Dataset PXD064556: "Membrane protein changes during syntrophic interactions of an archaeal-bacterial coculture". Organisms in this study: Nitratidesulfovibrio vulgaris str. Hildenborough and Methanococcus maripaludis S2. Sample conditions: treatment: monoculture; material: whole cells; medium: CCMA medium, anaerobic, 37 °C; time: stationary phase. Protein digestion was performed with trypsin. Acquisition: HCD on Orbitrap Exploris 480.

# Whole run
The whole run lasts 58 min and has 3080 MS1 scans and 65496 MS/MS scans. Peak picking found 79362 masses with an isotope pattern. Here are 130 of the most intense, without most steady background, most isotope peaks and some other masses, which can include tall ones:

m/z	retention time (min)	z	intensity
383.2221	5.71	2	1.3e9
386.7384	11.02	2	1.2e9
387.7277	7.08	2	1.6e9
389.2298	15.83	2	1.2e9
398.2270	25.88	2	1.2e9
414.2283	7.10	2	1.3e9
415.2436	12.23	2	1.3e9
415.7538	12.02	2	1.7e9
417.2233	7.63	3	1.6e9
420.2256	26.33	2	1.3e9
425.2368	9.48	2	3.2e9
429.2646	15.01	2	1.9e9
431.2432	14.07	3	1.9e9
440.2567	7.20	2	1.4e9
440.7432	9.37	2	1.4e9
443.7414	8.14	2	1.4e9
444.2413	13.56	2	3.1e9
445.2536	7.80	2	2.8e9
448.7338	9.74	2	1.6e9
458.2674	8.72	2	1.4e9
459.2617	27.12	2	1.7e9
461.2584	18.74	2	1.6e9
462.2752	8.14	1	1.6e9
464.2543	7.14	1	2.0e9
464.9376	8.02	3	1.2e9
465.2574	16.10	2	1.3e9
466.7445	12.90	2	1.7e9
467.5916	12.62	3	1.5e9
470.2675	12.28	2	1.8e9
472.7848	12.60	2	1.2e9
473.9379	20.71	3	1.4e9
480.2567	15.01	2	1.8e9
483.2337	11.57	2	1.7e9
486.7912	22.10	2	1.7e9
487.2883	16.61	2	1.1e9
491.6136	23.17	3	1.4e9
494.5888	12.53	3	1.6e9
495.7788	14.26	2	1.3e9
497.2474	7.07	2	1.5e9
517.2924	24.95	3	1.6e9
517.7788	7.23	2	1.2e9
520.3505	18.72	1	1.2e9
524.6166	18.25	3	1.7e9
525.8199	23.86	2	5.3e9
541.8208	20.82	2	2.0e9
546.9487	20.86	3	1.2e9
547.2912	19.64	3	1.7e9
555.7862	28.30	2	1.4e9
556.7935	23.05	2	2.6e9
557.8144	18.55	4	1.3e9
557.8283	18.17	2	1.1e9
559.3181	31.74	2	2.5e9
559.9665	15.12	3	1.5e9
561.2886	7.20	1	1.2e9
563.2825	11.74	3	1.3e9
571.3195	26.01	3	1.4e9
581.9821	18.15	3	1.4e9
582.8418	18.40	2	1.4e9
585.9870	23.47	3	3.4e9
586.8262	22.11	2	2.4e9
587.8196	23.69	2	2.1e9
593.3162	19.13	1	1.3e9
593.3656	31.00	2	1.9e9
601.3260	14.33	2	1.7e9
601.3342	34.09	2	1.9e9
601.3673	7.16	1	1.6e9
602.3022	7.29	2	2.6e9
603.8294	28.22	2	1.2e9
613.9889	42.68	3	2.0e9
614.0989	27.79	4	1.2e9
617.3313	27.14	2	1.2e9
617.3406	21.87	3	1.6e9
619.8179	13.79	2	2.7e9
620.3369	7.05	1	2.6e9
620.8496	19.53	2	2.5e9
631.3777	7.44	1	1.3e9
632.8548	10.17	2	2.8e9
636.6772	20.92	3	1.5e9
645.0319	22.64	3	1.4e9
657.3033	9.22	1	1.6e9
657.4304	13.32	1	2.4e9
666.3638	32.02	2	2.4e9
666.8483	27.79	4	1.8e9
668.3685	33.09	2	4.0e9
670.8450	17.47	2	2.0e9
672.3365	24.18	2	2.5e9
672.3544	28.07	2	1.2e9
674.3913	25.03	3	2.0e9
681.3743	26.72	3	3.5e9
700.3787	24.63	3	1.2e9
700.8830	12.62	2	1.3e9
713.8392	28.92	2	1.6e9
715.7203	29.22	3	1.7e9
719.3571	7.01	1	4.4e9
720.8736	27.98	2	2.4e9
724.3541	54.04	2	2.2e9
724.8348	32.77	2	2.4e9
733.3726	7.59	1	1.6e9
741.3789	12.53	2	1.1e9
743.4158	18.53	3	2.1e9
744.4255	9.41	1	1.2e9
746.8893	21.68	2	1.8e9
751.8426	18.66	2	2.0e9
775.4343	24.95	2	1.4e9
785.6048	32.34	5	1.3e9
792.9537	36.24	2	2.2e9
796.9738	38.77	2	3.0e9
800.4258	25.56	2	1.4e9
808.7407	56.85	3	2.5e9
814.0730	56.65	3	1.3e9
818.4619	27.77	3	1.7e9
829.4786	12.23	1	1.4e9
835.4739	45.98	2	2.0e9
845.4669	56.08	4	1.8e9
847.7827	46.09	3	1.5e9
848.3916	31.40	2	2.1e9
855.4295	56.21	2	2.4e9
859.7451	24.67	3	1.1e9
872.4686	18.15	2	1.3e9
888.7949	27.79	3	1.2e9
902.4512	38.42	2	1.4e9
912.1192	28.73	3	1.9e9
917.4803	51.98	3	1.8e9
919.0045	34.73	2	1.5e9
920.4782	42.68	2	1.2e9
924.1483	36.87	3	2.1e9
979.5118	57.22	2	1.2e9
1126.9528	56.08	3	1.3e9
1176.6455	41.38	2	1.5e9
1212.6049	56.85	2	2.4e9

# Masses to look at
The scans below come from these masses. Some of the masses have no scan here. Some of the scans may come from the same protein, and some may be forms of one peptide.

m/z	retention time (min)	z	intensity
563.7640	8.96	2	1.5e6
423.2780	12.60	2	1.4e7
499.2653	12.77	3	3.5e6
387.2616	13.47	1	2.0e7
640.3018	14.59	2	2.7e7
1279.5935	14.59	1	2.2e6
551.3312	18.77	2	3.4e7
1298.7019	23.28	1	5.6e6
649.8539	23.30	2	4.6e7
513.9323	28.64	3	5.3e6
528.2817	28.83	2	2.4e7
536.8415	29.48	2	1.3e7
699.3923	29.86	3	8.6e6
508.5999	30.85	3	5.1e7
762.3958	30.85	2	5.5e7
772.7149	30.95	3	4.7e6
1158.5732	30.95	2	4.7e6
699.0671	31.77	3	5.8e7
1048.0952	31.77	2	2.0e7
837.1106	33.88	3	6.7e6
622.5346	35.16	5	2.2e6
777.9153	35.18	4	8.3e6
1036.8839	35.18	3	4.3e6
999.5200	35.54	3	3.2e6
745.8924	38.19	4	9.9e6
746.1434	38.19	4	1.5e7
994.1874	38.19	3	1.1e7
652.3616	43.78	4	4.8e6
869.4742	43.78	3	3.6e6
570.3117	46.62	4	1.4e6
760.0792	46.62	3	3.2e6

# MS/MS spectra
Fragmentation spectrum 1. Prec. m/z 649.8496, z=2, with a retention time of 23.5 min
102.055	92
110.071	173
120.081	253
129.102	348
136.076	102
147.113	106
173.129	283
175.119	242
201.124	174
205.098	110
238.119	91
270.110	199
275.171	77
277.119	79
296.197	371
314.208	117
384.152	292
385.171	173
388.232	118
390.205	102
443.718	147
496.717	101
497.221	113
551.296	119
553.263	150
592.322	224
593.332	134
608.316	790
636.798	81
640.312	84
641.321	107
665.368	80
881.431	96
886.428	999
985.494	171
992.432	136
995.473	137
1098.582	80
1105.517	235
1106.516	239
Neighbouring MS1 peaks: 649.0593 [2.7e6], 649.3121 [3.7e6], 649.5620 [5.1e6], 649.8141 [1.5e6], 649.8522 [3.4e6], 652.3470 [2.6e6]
Marked peaks: {"y1": 175.119, "y7": 886.428, "y7++": 443.718, "y8": 985.494, "y9": 1098.582, "b2": 201.124, "b3": 314.208, "b3-H2O": 296.197, "a2": 173.129, "E immonium": 102.055}
Best hit: VTIVPINEEER [fairly confident]
Source protein: DZANK-type domain-containing protein (MMP1261, Q6LXT6)

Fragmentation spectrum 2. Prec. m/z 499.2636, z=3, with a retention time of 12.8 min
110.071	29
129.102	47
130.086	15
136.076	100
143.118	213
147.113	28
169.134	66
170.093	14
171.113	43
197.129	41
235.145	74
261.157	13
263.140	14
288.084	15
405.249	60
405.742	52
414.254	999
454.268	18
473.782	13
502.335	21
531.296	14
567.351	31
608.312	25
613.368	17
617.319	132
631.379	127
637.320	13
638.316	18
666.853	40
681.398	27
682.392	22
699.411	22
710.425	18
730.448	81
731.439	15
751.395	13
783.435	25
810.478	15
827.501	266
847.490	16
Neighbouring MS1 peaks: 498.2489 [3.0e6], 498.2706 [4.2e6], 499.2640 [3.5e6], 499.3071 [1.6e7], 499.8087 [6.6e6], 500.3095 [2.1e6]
Marked peaks: none
Best hit: no peptide assigned

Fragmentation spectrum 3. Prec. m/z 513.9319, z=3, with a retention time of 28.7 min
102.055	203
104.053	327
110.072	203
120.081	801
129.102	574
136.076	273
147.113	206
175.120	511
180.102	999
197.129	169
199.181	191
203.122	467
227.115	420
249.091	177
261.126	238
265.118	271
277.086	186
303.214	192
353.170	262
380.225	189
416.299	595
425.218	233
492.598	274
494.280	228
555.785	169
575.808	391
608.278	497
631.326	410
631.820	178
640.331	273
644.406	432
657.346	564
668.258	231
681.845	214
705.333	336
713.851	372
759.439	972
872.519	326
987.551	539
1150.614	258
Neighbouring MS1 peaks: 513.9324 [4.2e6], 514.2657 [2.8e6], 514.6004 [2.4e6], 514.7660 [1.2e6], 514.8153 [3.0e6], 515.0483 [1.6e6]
Marked peaks: {"y1": 175.120, "y2": 303.214, "y3": 416.299, "y5": 644.406, "y6": 759.439, "y6++": 380.225, "y7": 872.519, "y8": 987.551, "y8++": 494.280, "y9": 1150.614, "y9++": 575.808, "y10++": 640.331, "y11++": 713.851, "b2": 261.126, "b5": 668.258, "y10-H2O++": 631.326, "y10-NH3++": 631.820, "y11-CH4SO++": 681.845, "y11-NH3++": 705.333, "b2-CH4SO": 197.129, "precursor-CH4SO+++": 492.598, "int. M[Oxidation]E-CO": 249.091, "int. M[Oxidation]E": 277.086, "E immonium": 102.055, "M immonium": 104.053, "Y immonium": 136.076}
Best hit: IM[Oxidation]EYDIDEVLKR [confident]
Source protein: DZANK-type domain-containing protein (MMP1261, Q6LXT6)

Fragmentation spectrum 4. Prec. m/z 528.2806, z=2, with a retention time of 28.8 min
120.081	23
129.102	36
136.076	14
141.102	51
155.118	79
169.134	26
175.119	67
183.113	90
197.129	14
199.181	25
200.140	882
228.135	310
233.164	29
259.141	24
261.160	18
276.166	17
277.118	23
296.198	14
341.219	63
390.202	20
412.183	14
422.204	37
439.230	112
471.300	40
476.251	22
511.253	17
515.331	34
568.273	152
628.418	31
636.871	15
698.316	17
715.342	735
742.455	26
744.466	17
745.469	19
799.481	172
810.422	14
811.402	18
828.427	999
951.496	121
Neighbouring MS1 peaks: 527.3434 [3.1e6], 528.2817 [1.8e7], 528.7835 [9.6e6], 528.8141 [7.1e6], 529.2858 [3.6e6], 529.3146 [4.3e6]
Marked peaks: {"y1": 175.119, "y2": 276.166, "y3": 439.230, "y4": 568.273, "y5": 715.342, "y6": 828.427, "b2": 228.135, "b3": 341.219, "y2-NH3": 259.141, "y3-NH3": 422.204, "y5-NH3": 698.316, "y6-H2O": 810.422, "y6-NH3": 811.402, "a2": 200.140, "int. IF-CO": 233.164, "int. IF": 261.160, "int. FE": 277.118, "int. IFE": 390.202, "F immonium": 120.081, "Y immonium": 136.076}
Best hit: NIIFEYTR [confident]
Source protein: Uncharacterized protein (MMP1241, Q6LXV5)
Another precursor seems to contribute: SGIGNLNLIR/2 at m/z 528.81, with y4 515.331, y5 628.418, y6 742.455, y7 799.481

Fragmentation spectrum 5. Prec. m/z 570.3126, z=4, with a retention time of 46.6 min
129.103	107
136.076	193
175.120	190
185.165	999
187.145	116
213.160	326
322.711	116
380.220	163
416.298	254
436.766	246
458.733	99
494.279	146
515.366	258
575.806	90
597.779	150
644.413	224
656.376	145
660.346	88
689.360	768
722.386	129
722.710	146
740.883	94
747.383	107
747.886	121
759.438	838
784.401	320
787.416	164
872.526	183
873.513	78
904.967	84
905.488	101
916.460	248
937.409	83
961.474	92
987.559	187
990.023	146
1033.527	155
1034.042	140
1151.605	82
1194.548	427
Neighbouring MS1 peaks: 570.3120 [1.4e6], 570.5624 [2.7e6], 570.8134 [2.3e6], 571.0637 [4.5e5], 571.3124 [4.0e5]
Compared with scan 3, this peptide measures about 738.45 Da heavier. Shared peaks include that scan's y3, y5, y6, y6++, y7, y8, y8++ and y9++.
Marked peaks: {"y1": 175.120, "y3": 416.298, "y4": 515.366, "y5": 644.413, "y5++": 322.711, "y6": 759.438, "y6++": 380.220, "y7": 872.526, "y7++": 436.766, "y8": 987.559, "y8++": 494.279, "y9++": 575.806, "y14++": 904.967, "y16++": 990.023, "y16+++": 660.346, "y17++": 1033.527, "y17+++": 689.360, "y18+++": 722.386, "b2": 213.160, "a2": 185.165, "Y immonium": 136.076}
Best hit: IVSGIERIMEYDIDEVLKR [confident]
Source protein: DZANK-type domain-containing protein (MMP1261, Q6LXT6)

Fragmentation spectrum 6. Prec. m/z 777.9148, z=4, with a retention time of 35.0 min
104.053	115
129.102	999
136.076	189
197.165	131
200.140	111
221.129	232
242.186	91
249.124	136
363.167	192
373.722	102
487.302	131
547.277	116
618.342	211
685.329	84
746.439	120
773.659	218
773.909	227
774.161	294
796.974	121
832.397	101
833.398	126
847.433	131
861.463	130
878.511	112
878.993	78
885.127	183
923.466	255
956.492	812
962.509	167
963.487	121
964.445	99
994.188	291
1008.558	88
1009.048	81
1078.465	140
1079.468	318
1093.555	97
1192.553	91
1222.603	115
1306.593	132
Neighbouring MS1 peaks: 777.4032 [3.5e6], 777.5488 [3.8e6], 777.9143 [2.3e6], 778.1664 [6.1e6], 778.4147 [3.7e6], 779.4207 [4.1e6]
Marked peaks: {"y4": 487.302, "y5": 618.342, "y6": 746.439, "y6++": 373.722, "y7": 861.463, "y8": 962.509, "y9": 1093.555, "y9++": 547.277, "y10": 1222.603, "y21+++": 847.433, "y22+++": 885.127, "y23+++": 923.466, "y24+++": 956.492, "y25+++": 994.188, "b2": 242.186, "b14++": 796.974, "b15++": 878.511, "b17++": 1008.558, "precursor-NH3++++": 773.659, "M immonium": 104.053, "Y immonium": 136.076, "precursor-NH3++++ 13C": 773.909, "precursor-NH3++++ 13C2": 774.161}
Best hit: KIVDLTVLRPESLQYMEMTDKMAIQR [confident]
Source protein: DZANK-type domain-containing protein (MMP1261, Q6LXT6)

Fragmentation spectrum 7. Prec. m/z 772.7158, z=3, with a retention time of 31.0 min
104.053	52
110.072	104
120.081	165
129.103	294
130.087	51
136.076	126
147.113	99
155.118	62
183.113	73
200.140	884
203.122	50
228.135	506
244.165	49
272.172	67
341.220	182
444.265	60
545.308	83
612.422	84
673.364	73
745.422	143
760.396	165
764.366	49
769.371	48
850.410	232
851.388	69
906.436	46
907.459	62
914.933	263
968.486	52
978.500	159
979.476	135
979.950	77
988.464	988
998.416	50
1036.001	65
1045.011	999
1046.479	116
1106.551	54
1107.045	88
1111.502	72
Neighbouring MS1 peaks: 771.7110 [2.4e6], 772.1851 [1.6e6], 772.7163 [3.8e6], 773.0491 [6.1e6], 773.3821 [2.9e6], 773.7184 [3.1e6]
Marked peaks: {"y2": 272.172, "y5": 545.308, "y6": 673.364, "y7": 760.396, "y8": 907.459, "y9": 978.500, "y15++": 850.410, "y16++": 914.933, "y17++": 988.464, "y18++": 1045.011, "b2": 228.135, "b3": 341.220, "y17-NH3++": 979.950, "y18-H2O++": 1036.001, "a2": 200.140, "F immonium": 120.081, "Y immonium": 136.076}
Best hit: NIIFEYTREGDAFSQTATPR [confident]
Source protein: Uncharacterized protein (MMP1241, Q6LXV5)

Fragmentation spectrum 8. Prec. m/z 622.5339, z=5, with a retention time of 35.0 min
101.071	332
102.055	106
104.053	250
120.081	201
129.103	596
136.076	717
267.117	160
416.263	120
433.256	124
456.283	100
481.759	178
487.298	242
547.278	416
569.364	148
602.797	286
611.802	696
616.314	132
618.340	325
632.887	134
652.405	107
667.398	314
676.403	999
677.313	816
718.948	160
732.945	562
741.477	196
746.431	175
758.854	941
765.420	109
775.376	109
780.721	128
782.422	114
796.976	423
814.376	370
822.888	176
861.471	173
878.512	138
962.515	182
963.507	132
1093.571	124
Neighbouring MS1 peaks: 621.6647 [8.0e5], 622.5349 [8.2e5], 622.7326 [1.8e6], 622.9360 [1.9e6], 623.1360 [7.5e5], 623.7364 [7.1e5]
The same neutral mass as scan 6, in a different charge state and at about the same time. The peaks in common include that scan's b14++, b15++, y4, y5, y6, y7, y8 and y9++.
Marked peaks: {"y3": 416.263, "y4": 487.298, "y5": 618.340, "y6": 746.431, "y7": 861.471, "y8": 962.515, "y8++": 481.759, "y9++": 547.278, "y10++": 611.802, "y11++": 677.313, "y12++": 758.854, "y13++": 822.888, "y19+++": 780.721, "b4": 456.283, "b5": 569.364, "b11++": 632.887, "b12++": 676.403, "b13++": 732.945, "b14++": 796.976, "b15++": 878.512, "y10-H2O++": 602.797, "y13-NH3++": 814.376, "b6-H2O": 652.405, "b12-H2O++": 667.398, "Q immonium": 101.071, "E immonium": 102.055, "M immonium": 104.053, "Y immonium": 136.076}
Best hit: KIVDLTVLRPESLQYMEMTDKMAIQR [confident]
Source protein: DZANK-type domain-containing protein (MMP1261, Q6LXT6)

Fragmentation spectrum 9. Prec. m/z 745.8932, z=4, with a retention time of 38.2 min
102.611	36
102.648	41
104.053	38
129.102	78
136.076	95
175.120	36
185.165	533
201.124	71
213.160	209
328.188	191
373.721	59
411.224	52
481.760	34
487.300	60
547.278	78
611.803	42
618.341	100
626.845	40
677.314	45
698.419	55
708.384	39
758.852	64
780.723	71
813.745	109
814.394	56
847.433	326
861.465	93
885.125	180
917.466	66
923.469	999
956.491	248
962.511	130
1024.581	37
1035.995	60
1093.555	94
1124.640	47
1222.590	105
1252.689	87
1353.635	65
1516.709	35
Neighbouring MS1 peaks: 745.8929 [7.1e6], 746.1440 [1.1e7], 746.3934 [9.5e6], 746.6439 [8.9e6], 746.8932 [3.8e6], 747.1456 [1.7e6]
Against scan 6, the neutral mass is about 128.09 Da lighter. The peaks in common include that scan's y8, y9, y9++, y10, y21+++, y22+++, y23+++ and y24+++.
Marked peaks: {"y1": 175.120, "y4": 487.300, "y5": 618.341, "y6++": 373.721, "y7": 861.465, "y8": 962.511, "y8++": 481.760, "y9": 1093.555, "y9++": 547.278, "y10": 1222.590, "y10++": 611.803, "y11": 1353.635, "y11++": 677.314, "y12": 1516.709, "y12++": 758.852, "y17++": 1035.995, "y19+++": 780.723, "y20+++": 813.745, "y21+++": 847.433, "y22+++": 885.125, "y23+++": 923.469, "y24+++": 956.491, "b2": 213.160, "b3": 328.188, "a2": 185.165, "int. TV": 201.124, "M immonium": 104.053, "Y immonium": 136.076}
Best hit: IVDLTVLRPESLQYMEMTDKMAIQR [confident]
Source protein: DZANK-type domain-containing protein (MMP1261, Q6LXT6)

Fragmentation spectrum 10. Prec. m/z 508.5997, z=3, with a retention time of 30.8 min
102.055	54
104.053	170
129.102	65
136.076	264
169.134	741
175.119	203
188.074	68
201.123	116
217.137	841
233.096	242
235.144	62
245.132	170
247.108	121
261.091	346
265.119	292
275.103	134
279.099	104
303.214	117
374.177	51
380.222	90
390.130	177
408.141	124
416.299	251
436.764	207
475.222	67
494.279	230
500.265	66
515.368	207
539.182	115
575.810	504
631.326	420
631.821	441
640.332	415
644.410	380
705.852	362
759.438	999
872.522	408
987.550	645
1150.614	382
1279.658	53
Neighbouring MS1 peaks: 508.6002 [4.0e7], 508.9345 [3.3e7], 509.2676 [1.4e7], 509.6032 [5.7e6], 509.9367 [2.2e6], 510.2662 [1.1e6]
Against scan 3, this peptide measures about 16.00 Da lighter. Recurring here: scan 3's y6, y6++, y7, y8, y8++, y9, y9++ and y10++. Moved by the same mass, divided by the ion's charge: that scan's b2 to 245.132, y11++ to 705.852.
Marked peaks: {"y1": 175.119, "y2": 303.214, "y3": 416.299, "y4": 515.368, "y5": 644.410, "y6": 759.438, "y6++": 380.222, "y7": 872.522, "y7++": 436.764, "y8": 987.550, "y8++": 494.279, "y9": 1150.614, "y9++": 575.810, "y10": 1279.658, "y10++": 640.332, "y11++": 705.852, "b2": 245.132, "b3": 374.177, "y10-H2O++": 631.326, "y10-NH3++": 631.821, "a2": 217.137, "int. ME-CO": 233.096, "int. ME": 261.091, "int. YD": 279.099, "int. EYD-H2O": 390.130, "int. EYD": 408.141, "int. MEYD": 539.182, "E immonium": 102.055, "M immonium": 104.053, "Y immonium": 136.076}
Best hit: IMEYDIDEVLKR [confident]
Source protein: DZANK-type domain-containing protein (MMP1261, Q6LXT6)

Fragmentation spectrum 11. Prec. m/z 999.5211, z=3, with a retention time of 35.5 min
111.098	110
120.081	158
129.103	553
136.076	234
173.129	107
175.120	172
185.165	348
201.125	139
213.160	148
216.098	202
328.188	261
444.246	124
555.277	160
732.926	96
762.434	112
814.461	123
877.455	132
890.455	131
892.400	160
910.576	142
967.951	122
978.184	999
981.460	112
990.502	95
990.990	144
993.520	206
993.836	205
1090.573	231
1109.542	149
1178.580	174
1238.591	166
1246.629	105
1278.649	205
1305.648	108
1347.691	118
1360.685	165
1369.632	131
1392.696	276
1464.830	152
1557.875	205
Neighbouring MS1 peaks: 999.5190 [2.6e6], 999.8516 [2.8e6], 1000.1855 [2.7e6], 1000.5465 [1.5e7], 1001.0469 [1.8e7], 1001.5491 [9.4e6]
Marked peaks: none
Best hit: unknown

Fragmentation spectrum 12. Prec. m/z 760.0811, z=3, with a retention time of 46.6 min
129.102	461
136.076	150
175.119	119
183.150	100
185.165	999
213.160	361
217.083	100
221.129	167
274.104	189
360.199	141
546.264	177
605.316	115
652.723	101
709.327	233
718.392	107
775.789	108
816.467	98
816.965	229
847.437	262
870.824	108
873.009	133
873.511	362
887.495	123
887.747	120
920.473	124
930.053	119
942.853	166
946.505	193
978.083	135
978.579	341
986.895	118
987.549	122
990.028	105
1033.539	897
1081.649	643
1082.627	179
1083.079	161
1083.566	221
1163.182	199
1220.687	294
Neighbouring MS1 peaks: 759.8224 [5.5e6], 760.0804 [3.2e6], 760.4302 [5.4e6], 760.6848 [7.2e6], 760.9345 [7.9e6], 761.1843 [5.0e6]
Same neutral mass as scan 5, at another charge and at about the same time. Recurring here: scan 5's b2, y1, y8, y16++ and y17++.
Marked peaks: {"y1": 175.119, "y8": 987.549, "y16++": 990.028, "y17++": 1033.539, "y18++": 1083.079, "b2": 213.160, "a2": 185.165, "Y immonium": 136.076}
Best hit: IVSGIERIMEYDIDEVLKR [fairly confident]
Source protein: DZANK-type domain-containing protein (MMP1261, Q6LXT6)

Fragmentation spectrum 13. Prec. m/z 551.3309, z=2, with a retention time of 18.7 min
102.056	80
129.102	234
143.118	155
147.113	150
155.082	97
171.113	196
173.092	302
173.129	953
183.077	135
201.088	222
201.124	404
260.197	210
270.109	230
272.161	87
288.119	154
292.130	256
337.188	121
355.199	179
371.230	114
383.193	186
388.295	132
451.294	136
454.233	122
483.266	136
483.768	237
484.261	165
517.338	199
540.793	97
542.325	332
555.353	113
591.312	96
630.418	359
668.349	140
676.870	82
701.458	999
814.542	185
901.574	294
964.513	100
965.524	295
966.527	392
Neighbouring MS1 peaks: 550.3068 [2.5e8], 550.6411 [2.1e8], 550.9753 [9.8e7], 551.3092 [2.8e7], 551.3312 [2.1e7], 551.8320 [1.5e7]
Marked peaks: {"y1": 147.113, "y2": 260.197, "y3": 388.295, "y4": 517.338, "y5": 630.418, "y6": 701.458, "y7": 814.542, "y8": 901.574, "y8++": 451.294, "b2": 201.088, "b3": 288.119, "y1-H2O": 129.102, "b2-H2O": 183.077, "b3-H2O": 270.109, "b4-H2O": 383.193, "b5-H2O": 454.233, "a1": 102.056, "a2": 173.092, "precursor-H2O++": 542.325, "int. SI-CO": 173.129, "int. SI": 201.124, "int. ASI": 272.161, "int. LEK": 371.230}
Best hit: EASIALEKLK [confident]
Source protein: DZANK-type domain-containing protein (MMP1261, Q6LXT6)

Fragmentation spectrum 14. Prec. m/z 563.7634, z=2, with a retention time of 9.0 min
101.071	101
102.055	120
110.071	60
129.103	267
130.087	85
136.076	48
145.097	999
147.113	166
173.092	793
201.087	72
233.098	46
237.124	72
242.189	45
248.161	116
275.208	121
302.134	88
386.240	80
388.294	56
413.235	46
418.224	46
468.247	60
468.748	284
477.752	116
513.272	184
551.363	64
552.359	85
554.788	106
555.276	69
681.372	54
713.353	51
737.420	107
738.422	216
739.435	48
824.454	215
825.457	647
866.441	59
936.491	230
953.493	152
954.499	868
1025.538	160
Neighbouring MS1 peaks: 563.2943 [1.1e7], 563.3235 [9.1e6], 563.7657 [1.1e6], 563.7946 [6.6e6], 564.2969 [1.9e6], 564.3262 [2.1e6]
Marked peaks: none
Best hit: unknown
Seems to contain ions of: TAESGEYLKK/2 at m/z 563.30, with y1 147.113, b2 173.092, y2 275.208, b3 302.134, y3 388.294, y6 737.420, y7 824.454, y8 953.493

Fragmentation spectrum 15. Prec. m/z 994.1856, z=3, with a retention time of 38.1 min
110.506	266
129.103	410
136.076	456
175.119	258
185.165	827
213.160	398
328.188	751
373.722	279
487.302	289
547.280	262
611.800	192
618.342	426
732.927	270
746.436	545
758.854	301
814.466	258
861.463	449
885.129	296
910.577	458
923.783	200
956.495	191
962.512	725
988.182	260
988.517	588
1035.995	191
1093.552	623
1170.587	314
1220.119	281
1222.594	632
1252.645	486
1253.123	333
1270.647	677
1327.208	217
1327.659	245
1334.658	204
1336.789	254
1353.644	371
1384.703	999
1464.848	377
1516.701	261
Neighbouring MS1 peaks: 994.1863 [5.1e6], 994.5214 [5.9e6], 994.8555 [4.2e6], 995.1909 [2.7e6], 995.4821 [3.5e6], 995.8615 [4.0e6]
Same neutral mass as scan 9, at another charge and at about the same time. Recurring here: that scan's y10, y10++, y11, y12, y12++, y17++, y22+++ and y24+++.
Marked peaks: {"y1": 175.119, "y4": 487.302, "y5": 618.342, "y6": 746.436, "y6++": 373.722, "y7": 861.463, "y8": 962.512, "y9": 1093.552, "y9++": 547.280, "y10": 1222.594, "y10++": 611.800, "y11": 1353.644, "y12": 1516.701, "y12++": 758.854, "y17++": 1035.995, "y19++": 1170.587, "y20++": 1220.119, "y21++": 1270.647, "y22+++": 885.129, "y23++": 1384.703, "y24+++": 956.495, "b2": 213.160, "b3": 328.188, "b8": 910.577, "b12": 1336.789, "b13": 1464.848, "b13++": 732.927, "b14++": 814.466, "a2": 185.165, "precursor-H2O+++": 988.182, "precursor-NH3+++": 988.517, "Y immonium": 136.076}
Best hit: IVDLTVLRPESLQYMEMTDKMAIQR [confident]
Source protein: DZANK-type domain-containing protein (MMP1261, Q6LXT6)

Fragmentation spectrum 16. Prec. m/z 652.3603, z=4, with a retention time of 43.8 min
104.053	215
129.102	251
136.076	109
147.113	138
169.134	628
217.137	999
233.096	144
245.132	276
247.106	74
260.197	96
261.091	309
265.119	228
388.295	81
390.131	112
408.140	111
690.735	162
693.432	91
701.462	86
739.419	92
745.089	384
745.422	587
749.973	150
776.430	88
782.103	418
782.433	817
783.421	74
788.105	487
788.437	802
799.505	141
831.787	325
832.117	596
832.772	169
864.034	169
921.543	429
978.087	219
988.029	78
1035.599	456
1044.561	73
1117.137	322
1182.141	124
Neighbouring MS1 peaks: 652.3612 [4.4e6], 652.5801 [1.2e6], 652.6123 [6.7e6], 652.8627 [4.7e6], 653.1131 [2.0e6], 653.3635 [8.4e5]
Against scan 10, the neutral mass is about 1082.63 Da heavier. The peaks in common include scan 10's b2. Moved by the same mass, divided by the ion's charge: scan 10's y6++ to 921.543 (y16++ here), y7++ to 978.087 (y17++ here), y8++ to 1035.599 (y18++ here), y9++ to 1117.137 (y19++ here).
Marked peaks: {"y1": 147.113, "y2": 260.197, "y3": 388.295, "y6": 701.462, "y12++": 693.432, "y13++": 749.973, "y14++": 799.505, "y15++": 864.034, "y16++": 921.543, "y17++": 978.087, "y18++": 1035.599, "y18+++": 690.735, "y19++": 1117.137, "y19+++": 745.089, "y20+++": 788.105, "y21+++": 831.787, "b2": 245.132, "y1-H2O": 129.102, "a2": 217.137, "int. ME-CO": 233.096, "int. ME": 261.091, "int. EYD-H2O": 390.131, "int. EYD": 408.140, "M immonium": 104.053, "Y immonium": 136.076, "y19+++ 13C": 745.422, "y20+++ 13C": 788.437, "y21+++ 13C": 832.117}
Best hit: IMEYDIDEVLKREASIALEKLK [confident]
Source protein: DZANK-type domain-containing protein (MMP1261, Q6LXT6)

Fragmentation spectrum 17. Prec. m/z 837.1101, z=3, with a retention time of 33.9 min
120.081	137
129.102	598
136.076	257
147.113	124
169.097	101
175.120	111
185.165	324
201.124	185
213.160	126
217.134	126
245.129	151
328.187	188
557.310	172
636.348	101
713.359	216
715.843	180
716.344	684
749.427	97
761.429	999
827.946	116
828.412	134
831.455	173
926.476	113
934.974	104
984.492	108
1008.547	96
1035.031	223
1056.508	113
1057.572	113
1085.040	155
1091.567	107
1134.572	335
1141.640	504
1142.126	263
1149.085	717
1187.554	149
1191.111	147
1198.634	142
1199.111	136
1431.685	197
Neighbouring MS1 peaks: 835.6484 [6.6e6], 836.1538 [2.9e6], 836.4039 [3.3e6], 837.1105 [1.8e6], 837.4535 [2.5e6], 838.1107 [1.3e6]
Marked peaks: none
Best hit: not identified

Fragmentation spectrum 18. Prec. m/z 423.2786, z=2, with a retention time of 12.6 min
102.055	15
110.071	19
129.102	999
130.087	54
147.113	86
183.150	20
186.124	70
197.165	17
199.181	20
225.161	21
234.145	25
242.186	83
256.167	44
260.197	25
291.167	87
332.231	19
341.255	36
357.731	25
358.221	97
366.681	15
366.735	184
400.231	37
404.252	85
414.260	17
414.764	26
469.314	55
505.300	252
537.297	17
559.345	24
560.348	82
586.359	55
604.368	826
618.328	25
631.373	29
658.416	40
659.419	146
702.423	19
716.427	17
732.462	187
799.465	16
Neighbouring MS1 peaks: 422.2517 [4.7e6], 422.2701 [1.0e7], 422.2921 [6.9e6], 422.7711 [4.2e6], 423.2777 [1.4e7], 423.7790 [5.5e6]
Marked peaks: {"y1": 147.113, "y2": 234.145, "y3": 291.167, "y4": 404.252, "y5": 505.300, "y6": 604.368, "y7": 732.462, "y7++": 366.735, "b2": 242.186, "b3": 341.255, "y1-H2O": 129.102, "y1-NH3": 130.087, "y6-H2O": 586.359, "y7-H2O++": 357.731, "y7-NH3++": 358.221, "b2-NH3": 225.161, "precursor-NH3++": 414.764}
Best hit: LKVTLGSK [confident]
Source protein: DZANK-type domain-containing protein (MMP1261, Q6LXT6)

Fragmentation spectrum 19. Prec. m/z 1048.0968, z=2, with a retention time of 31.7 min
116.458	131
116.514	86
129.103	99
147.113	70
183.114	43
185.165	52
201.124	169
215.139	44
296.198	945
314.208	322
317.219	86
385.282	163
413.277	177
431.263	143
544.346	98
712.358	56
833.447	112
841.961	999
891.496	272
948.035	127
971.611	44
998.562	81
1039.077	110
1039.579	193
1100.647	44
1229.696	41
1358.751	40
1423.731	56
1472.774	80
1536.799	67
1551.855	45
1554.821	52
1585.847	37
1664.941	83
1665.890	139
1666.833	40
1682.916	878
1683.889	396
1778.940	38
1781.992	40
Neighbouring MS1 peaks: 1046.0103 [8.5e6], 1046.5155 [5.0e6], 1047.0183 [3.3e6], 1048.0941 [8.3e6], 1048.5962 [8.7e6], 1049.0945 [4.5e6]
Relative to scan 1, the neutral mass is about 796.49 Da heavier. Recurring here: scan 1's b2 and b3. Moved by the same mass, divided by the ion's charge: that scan's y1 to 971.611 (y9 here), y7 to 1682.916 (y15 here), y7++ to 841.961 (y15++ here), y8 to 1781.992 (y16 here).
Marked peaks: {"y1": 147.113, "y3": 317.219, "y4": 431.263, "y5": 544.346, "y9": 971.611, "y10": 1100.647, "y11": 1229.696, "y13": 1472.774, "y14": 1585.847, "y15": 1682.916, "y15++": 841.961, "y16": 1781.992, "y16++": 891.496, "y17++": 948.035, "y18++": 998.562, "b2": 201.124, "b3": 314.208, "b4": 413.277, "b14": 1551.855, "b15": 1664.941, "y1-H2O": 129.103, "y15-NH3": 1665.890, "y15-NH3++": 833.447, "b2-H2O": 183.114, "b3-H2O": 296.198, "a4": 385.282, "precursor-H2O++": 1039.077, "precursor-NH3++": 1039.579, "int. TI": 215.139}
Best hit: VTIVPINEEERASIINGLK [fairly confident]; else VTIVPINEEERASILNGLK [doubtful]
Leucine and isoleucine cannot be told apart here.
Source protein: DZANK-type domain-containing protein (MMP1261, Q6LXT6)

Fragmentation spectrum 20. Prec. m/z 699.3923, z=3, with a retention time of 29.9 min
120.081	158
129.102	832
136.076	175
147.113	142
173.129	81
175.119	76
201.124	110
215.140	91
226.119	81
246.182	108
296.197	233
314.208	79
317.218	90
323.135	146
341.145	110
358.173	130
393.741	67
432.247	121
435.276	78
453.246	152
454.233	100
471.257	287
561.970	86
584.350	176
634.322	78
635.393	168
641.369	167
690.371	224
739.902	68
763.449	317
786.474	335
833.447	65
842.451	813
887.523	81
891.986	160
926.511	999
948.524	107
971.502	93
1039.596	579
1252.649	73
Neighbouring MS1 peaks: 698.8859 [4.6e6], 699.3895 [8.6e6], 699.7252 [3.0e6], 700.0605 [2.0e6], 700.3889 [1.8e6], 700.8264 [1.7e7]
Against scan 19, this peptide measures about 0.98 Da heavier. Shared peaks include that scan's b2, b3, y1 and y3. Moved by the same mass, divided by the ion's charge: that scan's y4 to 432.247, y15++ to 842.451, y16++ to 891.986, y17++ to 948.524.
Marked peaks: {"y1": 147.113, "y3": 317.218, "y4": 432.247, "y15++": 842.451, "y16++": 891.986, "y17++": 948.524, "b2": 201.124, "b3": 314.208, "y1-H2O": 129.102, "y15-H2O++": 833.447, "b3-H2O": 296.197, "a2": 173.129, "int. PINE": 454.233}
Best hit: VTIVPINEEERASIIN[Deamidated]GLK [leaning]; else VTIVPINEEERASILN[Deamidated]GLK [doubtful]
Leucine and isoleucine cannot be told apart here.
Source protein: DZANK-type domain-containing protein (MMP1261, Q6LXT6)

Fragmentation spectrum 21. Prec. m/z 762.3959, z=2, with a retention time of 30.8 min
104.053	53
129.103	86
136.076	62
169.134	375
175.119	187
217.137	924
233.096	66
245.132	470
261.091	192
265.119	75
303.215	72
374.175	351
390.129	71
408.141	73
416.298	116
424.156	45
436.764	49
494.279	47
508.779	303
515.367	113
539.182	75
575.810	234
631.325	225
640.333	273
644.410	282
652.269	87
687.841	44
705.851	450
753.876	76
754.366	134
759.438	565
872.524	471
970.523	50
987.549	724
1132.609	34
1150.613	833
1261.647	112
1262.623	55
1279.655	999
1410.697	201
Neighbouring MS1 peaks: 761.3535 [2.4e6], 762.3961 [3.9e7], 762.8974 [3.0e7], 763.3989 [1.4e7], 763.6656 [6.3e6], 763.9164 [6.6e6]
The same neutral mass as scan 10, at another charge and at about the same time. The peaks in common include scan 10's y7++, y8, y8++, y9, y9++, y10, y10++ and y11++.
Marked peaks: {"y1": 175.119, "y2": 303.215, "y3": 416.298, "y4": 515.367, "y5": 644.410, "y6": 759.438, "y7": 872.524, "y7++": 436.764, "y8": 987.549, "y8++": 494.279, "y9": 1150.613, "y9++": 575.810, "y10": 1279.655, "y10++": 640.333, "y11": 1410.697, "y11++": 705.851, "b2": 245.132, "b3": 374.175, "b5": 652.269, "y8-NH3": 970.523, "y9-H2O": 1132.609, "y10-H2O": 1261.647, "y10-NH3": 1262.623, "y10-H2O++": 631.325, "a2": 217.137, "precursor-NH3++": 753.876, "int. ME-CO": 233.096, "int. ME": 261.091, "int. EYD-H2O": 390.129, "int. EYD": 408.141, "int. MEY": 424.156, "int. MEYD": 539.182, "M immonium": 104.053, "Y immonium": 136.076}
Best hit: IMEYDIDEVLKR [confident]
Source protein: DZANK-type domain-containing protein (MMP1261, Q6LXT6)

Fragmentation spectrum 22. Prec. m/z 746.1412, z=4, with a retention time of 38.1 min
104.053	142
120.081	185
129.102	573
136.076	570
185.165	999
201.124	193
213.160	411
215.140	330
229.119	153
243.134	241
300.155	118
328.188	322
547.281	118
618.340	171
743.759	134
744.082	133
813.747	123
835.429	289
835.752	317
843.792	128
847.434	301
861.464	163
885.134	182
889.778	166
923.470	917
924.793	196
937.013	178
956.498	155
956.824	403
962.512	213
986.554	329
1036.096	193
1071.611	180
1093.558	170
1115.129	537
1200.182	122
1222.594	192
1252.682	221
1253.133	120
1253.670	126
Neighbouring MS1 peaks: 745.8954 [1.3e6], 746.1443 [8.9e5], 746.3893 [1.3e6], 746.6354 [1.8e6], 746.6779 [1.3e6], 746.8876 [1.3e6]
Marked peaks: {"y5": 618.340, "y7": 861.464, "y8": 962.512, "y9": 1093.558, "y9++": 547.281, "y10": 1222.594, "y20+++": 813.747, "y21+++": 847.434, "y22+++": 885.134, "y23+++": 923.470, "y24+++": 956.498, "b2": 213.160, "b3": 328.188, "a2": 185.165, "int. TV": 201.124, "int. LT": 215.140, "int. DL": 229.119, "M immonium": 104.053, "Y immonium": 136.076, "y24+++ 13C": 956.824}
Best hit: IVDLTVLRPESLQYMEMTDKMAIQR isolated at M+1 [fairly confident]
Source protein: DZANK-type domain-containing protein (MMP1261, Q6LXT6)

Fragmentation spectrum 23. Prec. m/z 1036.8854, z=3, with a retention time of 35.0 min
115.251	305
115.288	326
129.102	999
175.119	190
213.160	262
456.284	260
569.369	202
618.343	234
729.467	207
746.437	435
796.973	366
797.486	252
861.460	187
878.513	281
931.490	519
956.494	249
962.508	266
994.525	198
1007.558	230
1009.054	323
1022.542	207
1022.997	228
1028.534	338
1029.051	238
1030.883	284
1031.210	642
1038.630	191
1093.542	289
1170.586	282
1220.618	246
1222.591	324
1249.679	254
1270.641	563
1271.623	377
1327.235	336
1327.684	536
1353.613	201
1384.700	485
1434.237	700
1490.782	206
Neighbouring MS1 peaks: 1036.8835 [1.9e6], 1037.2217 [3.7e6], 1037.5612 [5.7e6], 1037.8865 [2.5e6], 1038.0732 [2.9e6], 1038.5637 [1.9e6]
The same neutral mass as scan 8, in a different charge state and at about the same time. Shared peaks include that scan's b4, b5, b14++, b15++, y5, y6, y7 and y8.
Marked peaks: {"y1": 175.119, "y5": 618.343, "y6": 746.437, "y7": 861.460, "y8": 962.508, "y9": 1093.542, "y10": 1222.591, "y11": 1353.613, "y19++": 1170.586, "y21++": 1270.641, "y23++": 1384.700, "y24++": 1434.237, "y24+++": 956.494, "y25++": 1490.782, "b4": 456.284, "b5": 569.369, "b14++": 796.973, "b15++": 878.513, "precursor-H2O+++": 1030.883, "precursor-NH3+++": 1031.210, "int. IV": 213.160}
Best hit: KIVDLTVLRPESLQYMEMTDKMAIQR [confident]
Source protein: DZANK-type domain-containing protein (MMP1261, Q6LXT6)

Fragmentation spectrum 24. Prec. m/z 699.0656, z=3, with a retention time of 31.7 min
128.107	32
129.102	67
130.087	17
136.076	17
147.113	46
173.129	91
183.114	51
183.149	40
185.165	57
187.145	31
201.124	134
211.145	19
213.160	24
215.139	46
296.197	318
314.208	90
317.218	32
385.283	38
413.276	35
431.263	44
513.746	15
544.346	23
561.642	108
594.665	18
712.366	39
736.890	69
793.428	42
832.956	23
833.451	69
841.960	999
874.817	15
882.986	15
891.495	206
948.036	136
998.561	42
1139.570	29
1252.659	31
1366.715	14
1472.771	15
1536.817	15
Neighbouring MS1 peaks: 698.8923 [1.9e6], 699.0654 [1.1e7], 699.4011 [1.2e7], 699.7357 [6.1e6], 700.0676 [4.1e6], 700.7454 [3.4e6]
The same neutral mass as scan 19, in a different charge state and at about the same time. Recurring here: that scan's y3, y4, y5, y13, y15++, y16++, y17++ and y18++.
Marked peaks: {"y1": 147.113, "y3": 317.218, "y4": 431.263, "y5": 544.346, "y13": 1472.771, "y13++": 736.890, "y14++": 793.428, "y15++": 841.960, "y16++": 891.495, "y16+++": 594.665, "y17++": 948.036, "y18++": 998.561, "b2": 201.124, "b3": 314.208, "b4": 413.276, "y1-H2O": 129.102, "y1-NH3": 130.087, "y15-NH3++": 833.451, "y16-NH3++": 882.986, "b2-H2O": 183.114, "b3-H2O": 296.197, "a2": 173.129, "a4": 385.283, "int. PI-CO": 183.149, "int. IV-CO": 185.165, "int. TI-CO": 187.145, "int. PI": 211.145, "int. IV": 213.160, "int. TI": 215.139}
Best hit: VTIVPINEEERASIINGLK [fairly confident]; else VTIVPINEEERASILNGLK [doubtful]
Leucine and isoleucine cannot be told apart here.
Source protein: DZANK-type domain-containing protein (MMP1261, Q6LXT6)

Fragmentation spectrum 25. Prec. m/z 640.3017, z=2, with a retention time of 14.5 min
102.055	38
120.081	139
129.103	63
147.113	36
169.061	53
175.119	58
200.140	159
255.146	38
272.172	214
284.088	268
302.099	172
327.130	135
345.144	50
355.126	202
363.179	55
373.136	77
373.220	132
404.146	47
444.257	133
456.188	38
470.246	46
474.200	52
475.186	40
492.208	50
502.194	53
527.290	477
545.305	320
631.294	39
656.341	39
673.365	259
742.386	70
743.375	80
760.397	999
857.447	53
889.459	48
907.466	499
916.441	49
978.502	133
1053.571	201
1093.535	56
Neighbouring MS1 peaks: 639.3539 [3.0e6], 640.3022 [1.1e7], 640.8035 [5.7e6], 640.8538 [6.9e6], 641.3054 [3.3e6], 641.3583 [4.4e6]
Relative to scan 7, the neutral mass is about 1036.54 Da lighter. The peaks in common include that scan's y2, y5, y6, y7, y8 and y9.
Marked peaks: {"y1": 175.119, "y2": 272.172, "y3": 373.220, "y4": 444.257, "y5": 545.305, "y6": 673.365, "y7": 760.397, "y8": 907.466, "y9": 978.502, "y10": 1093.535, "b3": 302.099, "b4": 373.136, "y2-NH3": 255.146, "y5-H2O": 527.290, "y6-NH3": 656.341, "y7-H2O": 742.386, "y7-NH3": 743.375, "y8-H2O": 889.459, "b2-H2O": 169.061, "b3-H2O": 284.088, "b4-H2O": 355.126, "b5-H2O": 502.194, "a1": 102.055, "a4": 345.144, "precursor-H2O++": 631.294, "F immonium": 120.081}
Best hit: EGDAFSQTATPR [confident]
Source protein: Uncharacterized protein (MMP1241, Q6LXV5)

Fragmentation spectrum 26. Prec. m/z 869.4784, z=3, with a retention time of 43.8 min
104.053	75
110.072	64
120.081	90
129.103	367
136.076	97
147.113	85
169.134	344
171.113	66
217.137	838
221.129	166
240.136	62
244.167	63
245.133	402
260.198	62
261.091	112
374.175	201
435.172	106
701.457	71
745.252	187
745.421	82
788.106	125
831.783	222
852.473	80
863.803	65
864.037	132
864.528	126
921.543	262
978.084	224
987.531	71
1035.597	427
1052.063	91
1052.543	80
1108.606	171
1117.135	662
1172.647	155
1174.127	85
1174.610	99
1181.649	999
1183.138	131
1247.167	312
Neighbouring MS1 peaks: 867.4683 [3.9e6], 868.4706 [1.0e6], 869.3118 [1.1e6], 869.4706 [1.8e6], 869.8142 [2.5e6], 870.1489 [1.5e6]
Same neutral mass as scan 16, in a different charge state and at about the same time. The peaks in common include that scan's y2, y6, y16++, y17++, y18++, y19++, y20+++ and y21+++.
Marked peaks: {"y1": 147.113, "y2": 260.198, "y6": 701.457, "y16++": 921.543, "y17++": 978.084, "y18++": 1035.597, "y19++": 1117.135, "y20++": 1181.649, "y20+++": 788.106, "y21++": 1247.167, "y21+++": 831.783, "b2": 245.133, "b3": 374.175, "b20++": 1174.127, "y1-H2O": 129.103, "y19-NH3++": 1108.606, "y20-H2O++": 1172.647, "a2": 217.137, "precursor-NH3+++": 863.803, "int. ME": 261.091, "M immonium": 104.053, "Y immonium": 136.076}
Best hit: IMEYDIDEVLKREASIALEKLK [fairly confident]
Source protein: DZANK-type domain-containing protein (MMP1261, Q6LXT6)

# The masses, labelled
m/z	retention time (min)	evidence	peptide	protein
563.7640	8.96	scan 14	not assigned	-
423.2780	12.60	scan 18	LKVTLGSK	DZANK-type domain-containing protein (Q6LXT6)
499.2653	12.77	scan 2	not assigned	-
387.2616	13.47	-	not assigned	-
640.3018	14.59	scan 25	EGDAFSQTATPR	Uncharacterized protein (Q6LXV5)
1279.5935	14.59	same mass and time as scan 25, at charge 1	EGDAFSQTATPR	Uncharacterized protein (Q6LXV5)
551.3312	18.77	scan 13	EASIALEKLK	DZANK-type domain-containing protein (Q6LXT6)
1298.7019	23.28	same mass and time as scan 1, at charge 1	VTIVPINEEER	DZANK-type domain-containing protein (Q6LXT6)
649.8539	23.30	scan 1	VTIVPINEEER	DZANK-type domain-containing protein (Q6LXT6)
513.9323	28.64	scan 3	IM[Oxidation]EYDIDEVLKR	DZANK-type domain-containing protein (Q6LXT6)
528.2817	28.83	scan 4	NIIFEYTR	Uncharacterized protein (Q6LXV5)
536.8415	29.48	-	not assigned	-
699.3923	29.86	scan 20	VTIVPINEEERASIIN[Deamidated]GLK (I or L uncertain)	DZANK-type domain-containing protein (Q6LXT6)
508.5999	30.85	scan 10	IMEYDIDEVLKR	DZANK-type domain-containing protein (Q6LXT6)
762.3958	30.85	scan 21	IMEYDIDEVLKR	DZANK-type domain-containing protein (Q6LXT6)
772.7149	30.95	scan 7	NIIFEYTREGDAFSQTATPR	Uncharacterized protein (Q6LXV5)
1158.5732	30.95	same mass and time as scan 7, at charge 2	NIIFEYTREGDAFSQTATPR	Uncharacterized protein (Q6LXV5)
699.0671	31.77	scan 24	VTIVPINEEERASIINGLK	DZANK-type domain-containing protein (Q6LXT6)
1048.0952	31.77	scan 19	VTIVPINEEERASIINGLK	DZANK-type domain-containing protein (Q6LXT6)
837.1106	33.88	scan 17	not assigned	-
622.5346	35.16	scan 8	KIVDLTVLRPESLQYMEMTDKMAIQR	DZANK-type domain-containing protein (Q6LXT6)
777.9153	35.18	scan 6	KIVDLTVLRPESLQYMEMTDKMAIQR	DZANK-type domain-containing protein (Q6LXT6)
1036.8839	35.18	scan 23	KIVDLTVLRPESLQYMEMTDKMAIQR	DZANK-type domain-containing protein (Q6LXT6)
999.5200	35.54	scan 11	not assigned	-
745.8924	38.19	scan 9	IVDLTVLRPESLQYMEMTDKMAIQR	DZANK-type domain-containing protein (Q6LXT6)
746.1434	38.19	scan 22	IVDLTVLRPESLQYMEMTDKMAIQR isolated at M+1	DZANK-type domain-containing protein (Q6LXT6)
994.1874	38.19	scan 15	IVDLTVLRPESLQYMEMTDKMAIQR	DZANK-type domain-containing protein (Q6LXT6)
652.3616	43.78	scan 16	IMEYDIDEVLKREASIALEKLK	DZANK-type domain-containing protein (Q6LXT6)
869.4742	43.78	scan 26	IMEYDIDEVLKREASIALEKLK	DZANK-type domain-containing protein (Q6LXT6)
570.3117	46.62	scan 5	IVSGIERIMEYDIDEVLKR	DZANK-type domain-containing protein (Q6LXT6)
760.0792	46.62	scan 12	IVSGIERIMEYDIDEVLKR	DZANK-type domain-containing protein (Q6LXT6)

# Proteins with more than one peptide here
- Scans 1, 3, 5, 6, 8, 9, 10, 12, 13, 15, 16, 18, 19, 20, 21, 22, 23, 24 and 26: 9 peptides of DZANK-type domain-containing protein (MMP1261, Q6LXT6). These scans cover residues 2-20 and 33-93 of its 190 residues.
- Scans 4, 7 and 25: 3 peptides of Uncharacterized protein (MMP1241, Q6LXV5). These scans cover residues 54-73 of its 119 residues.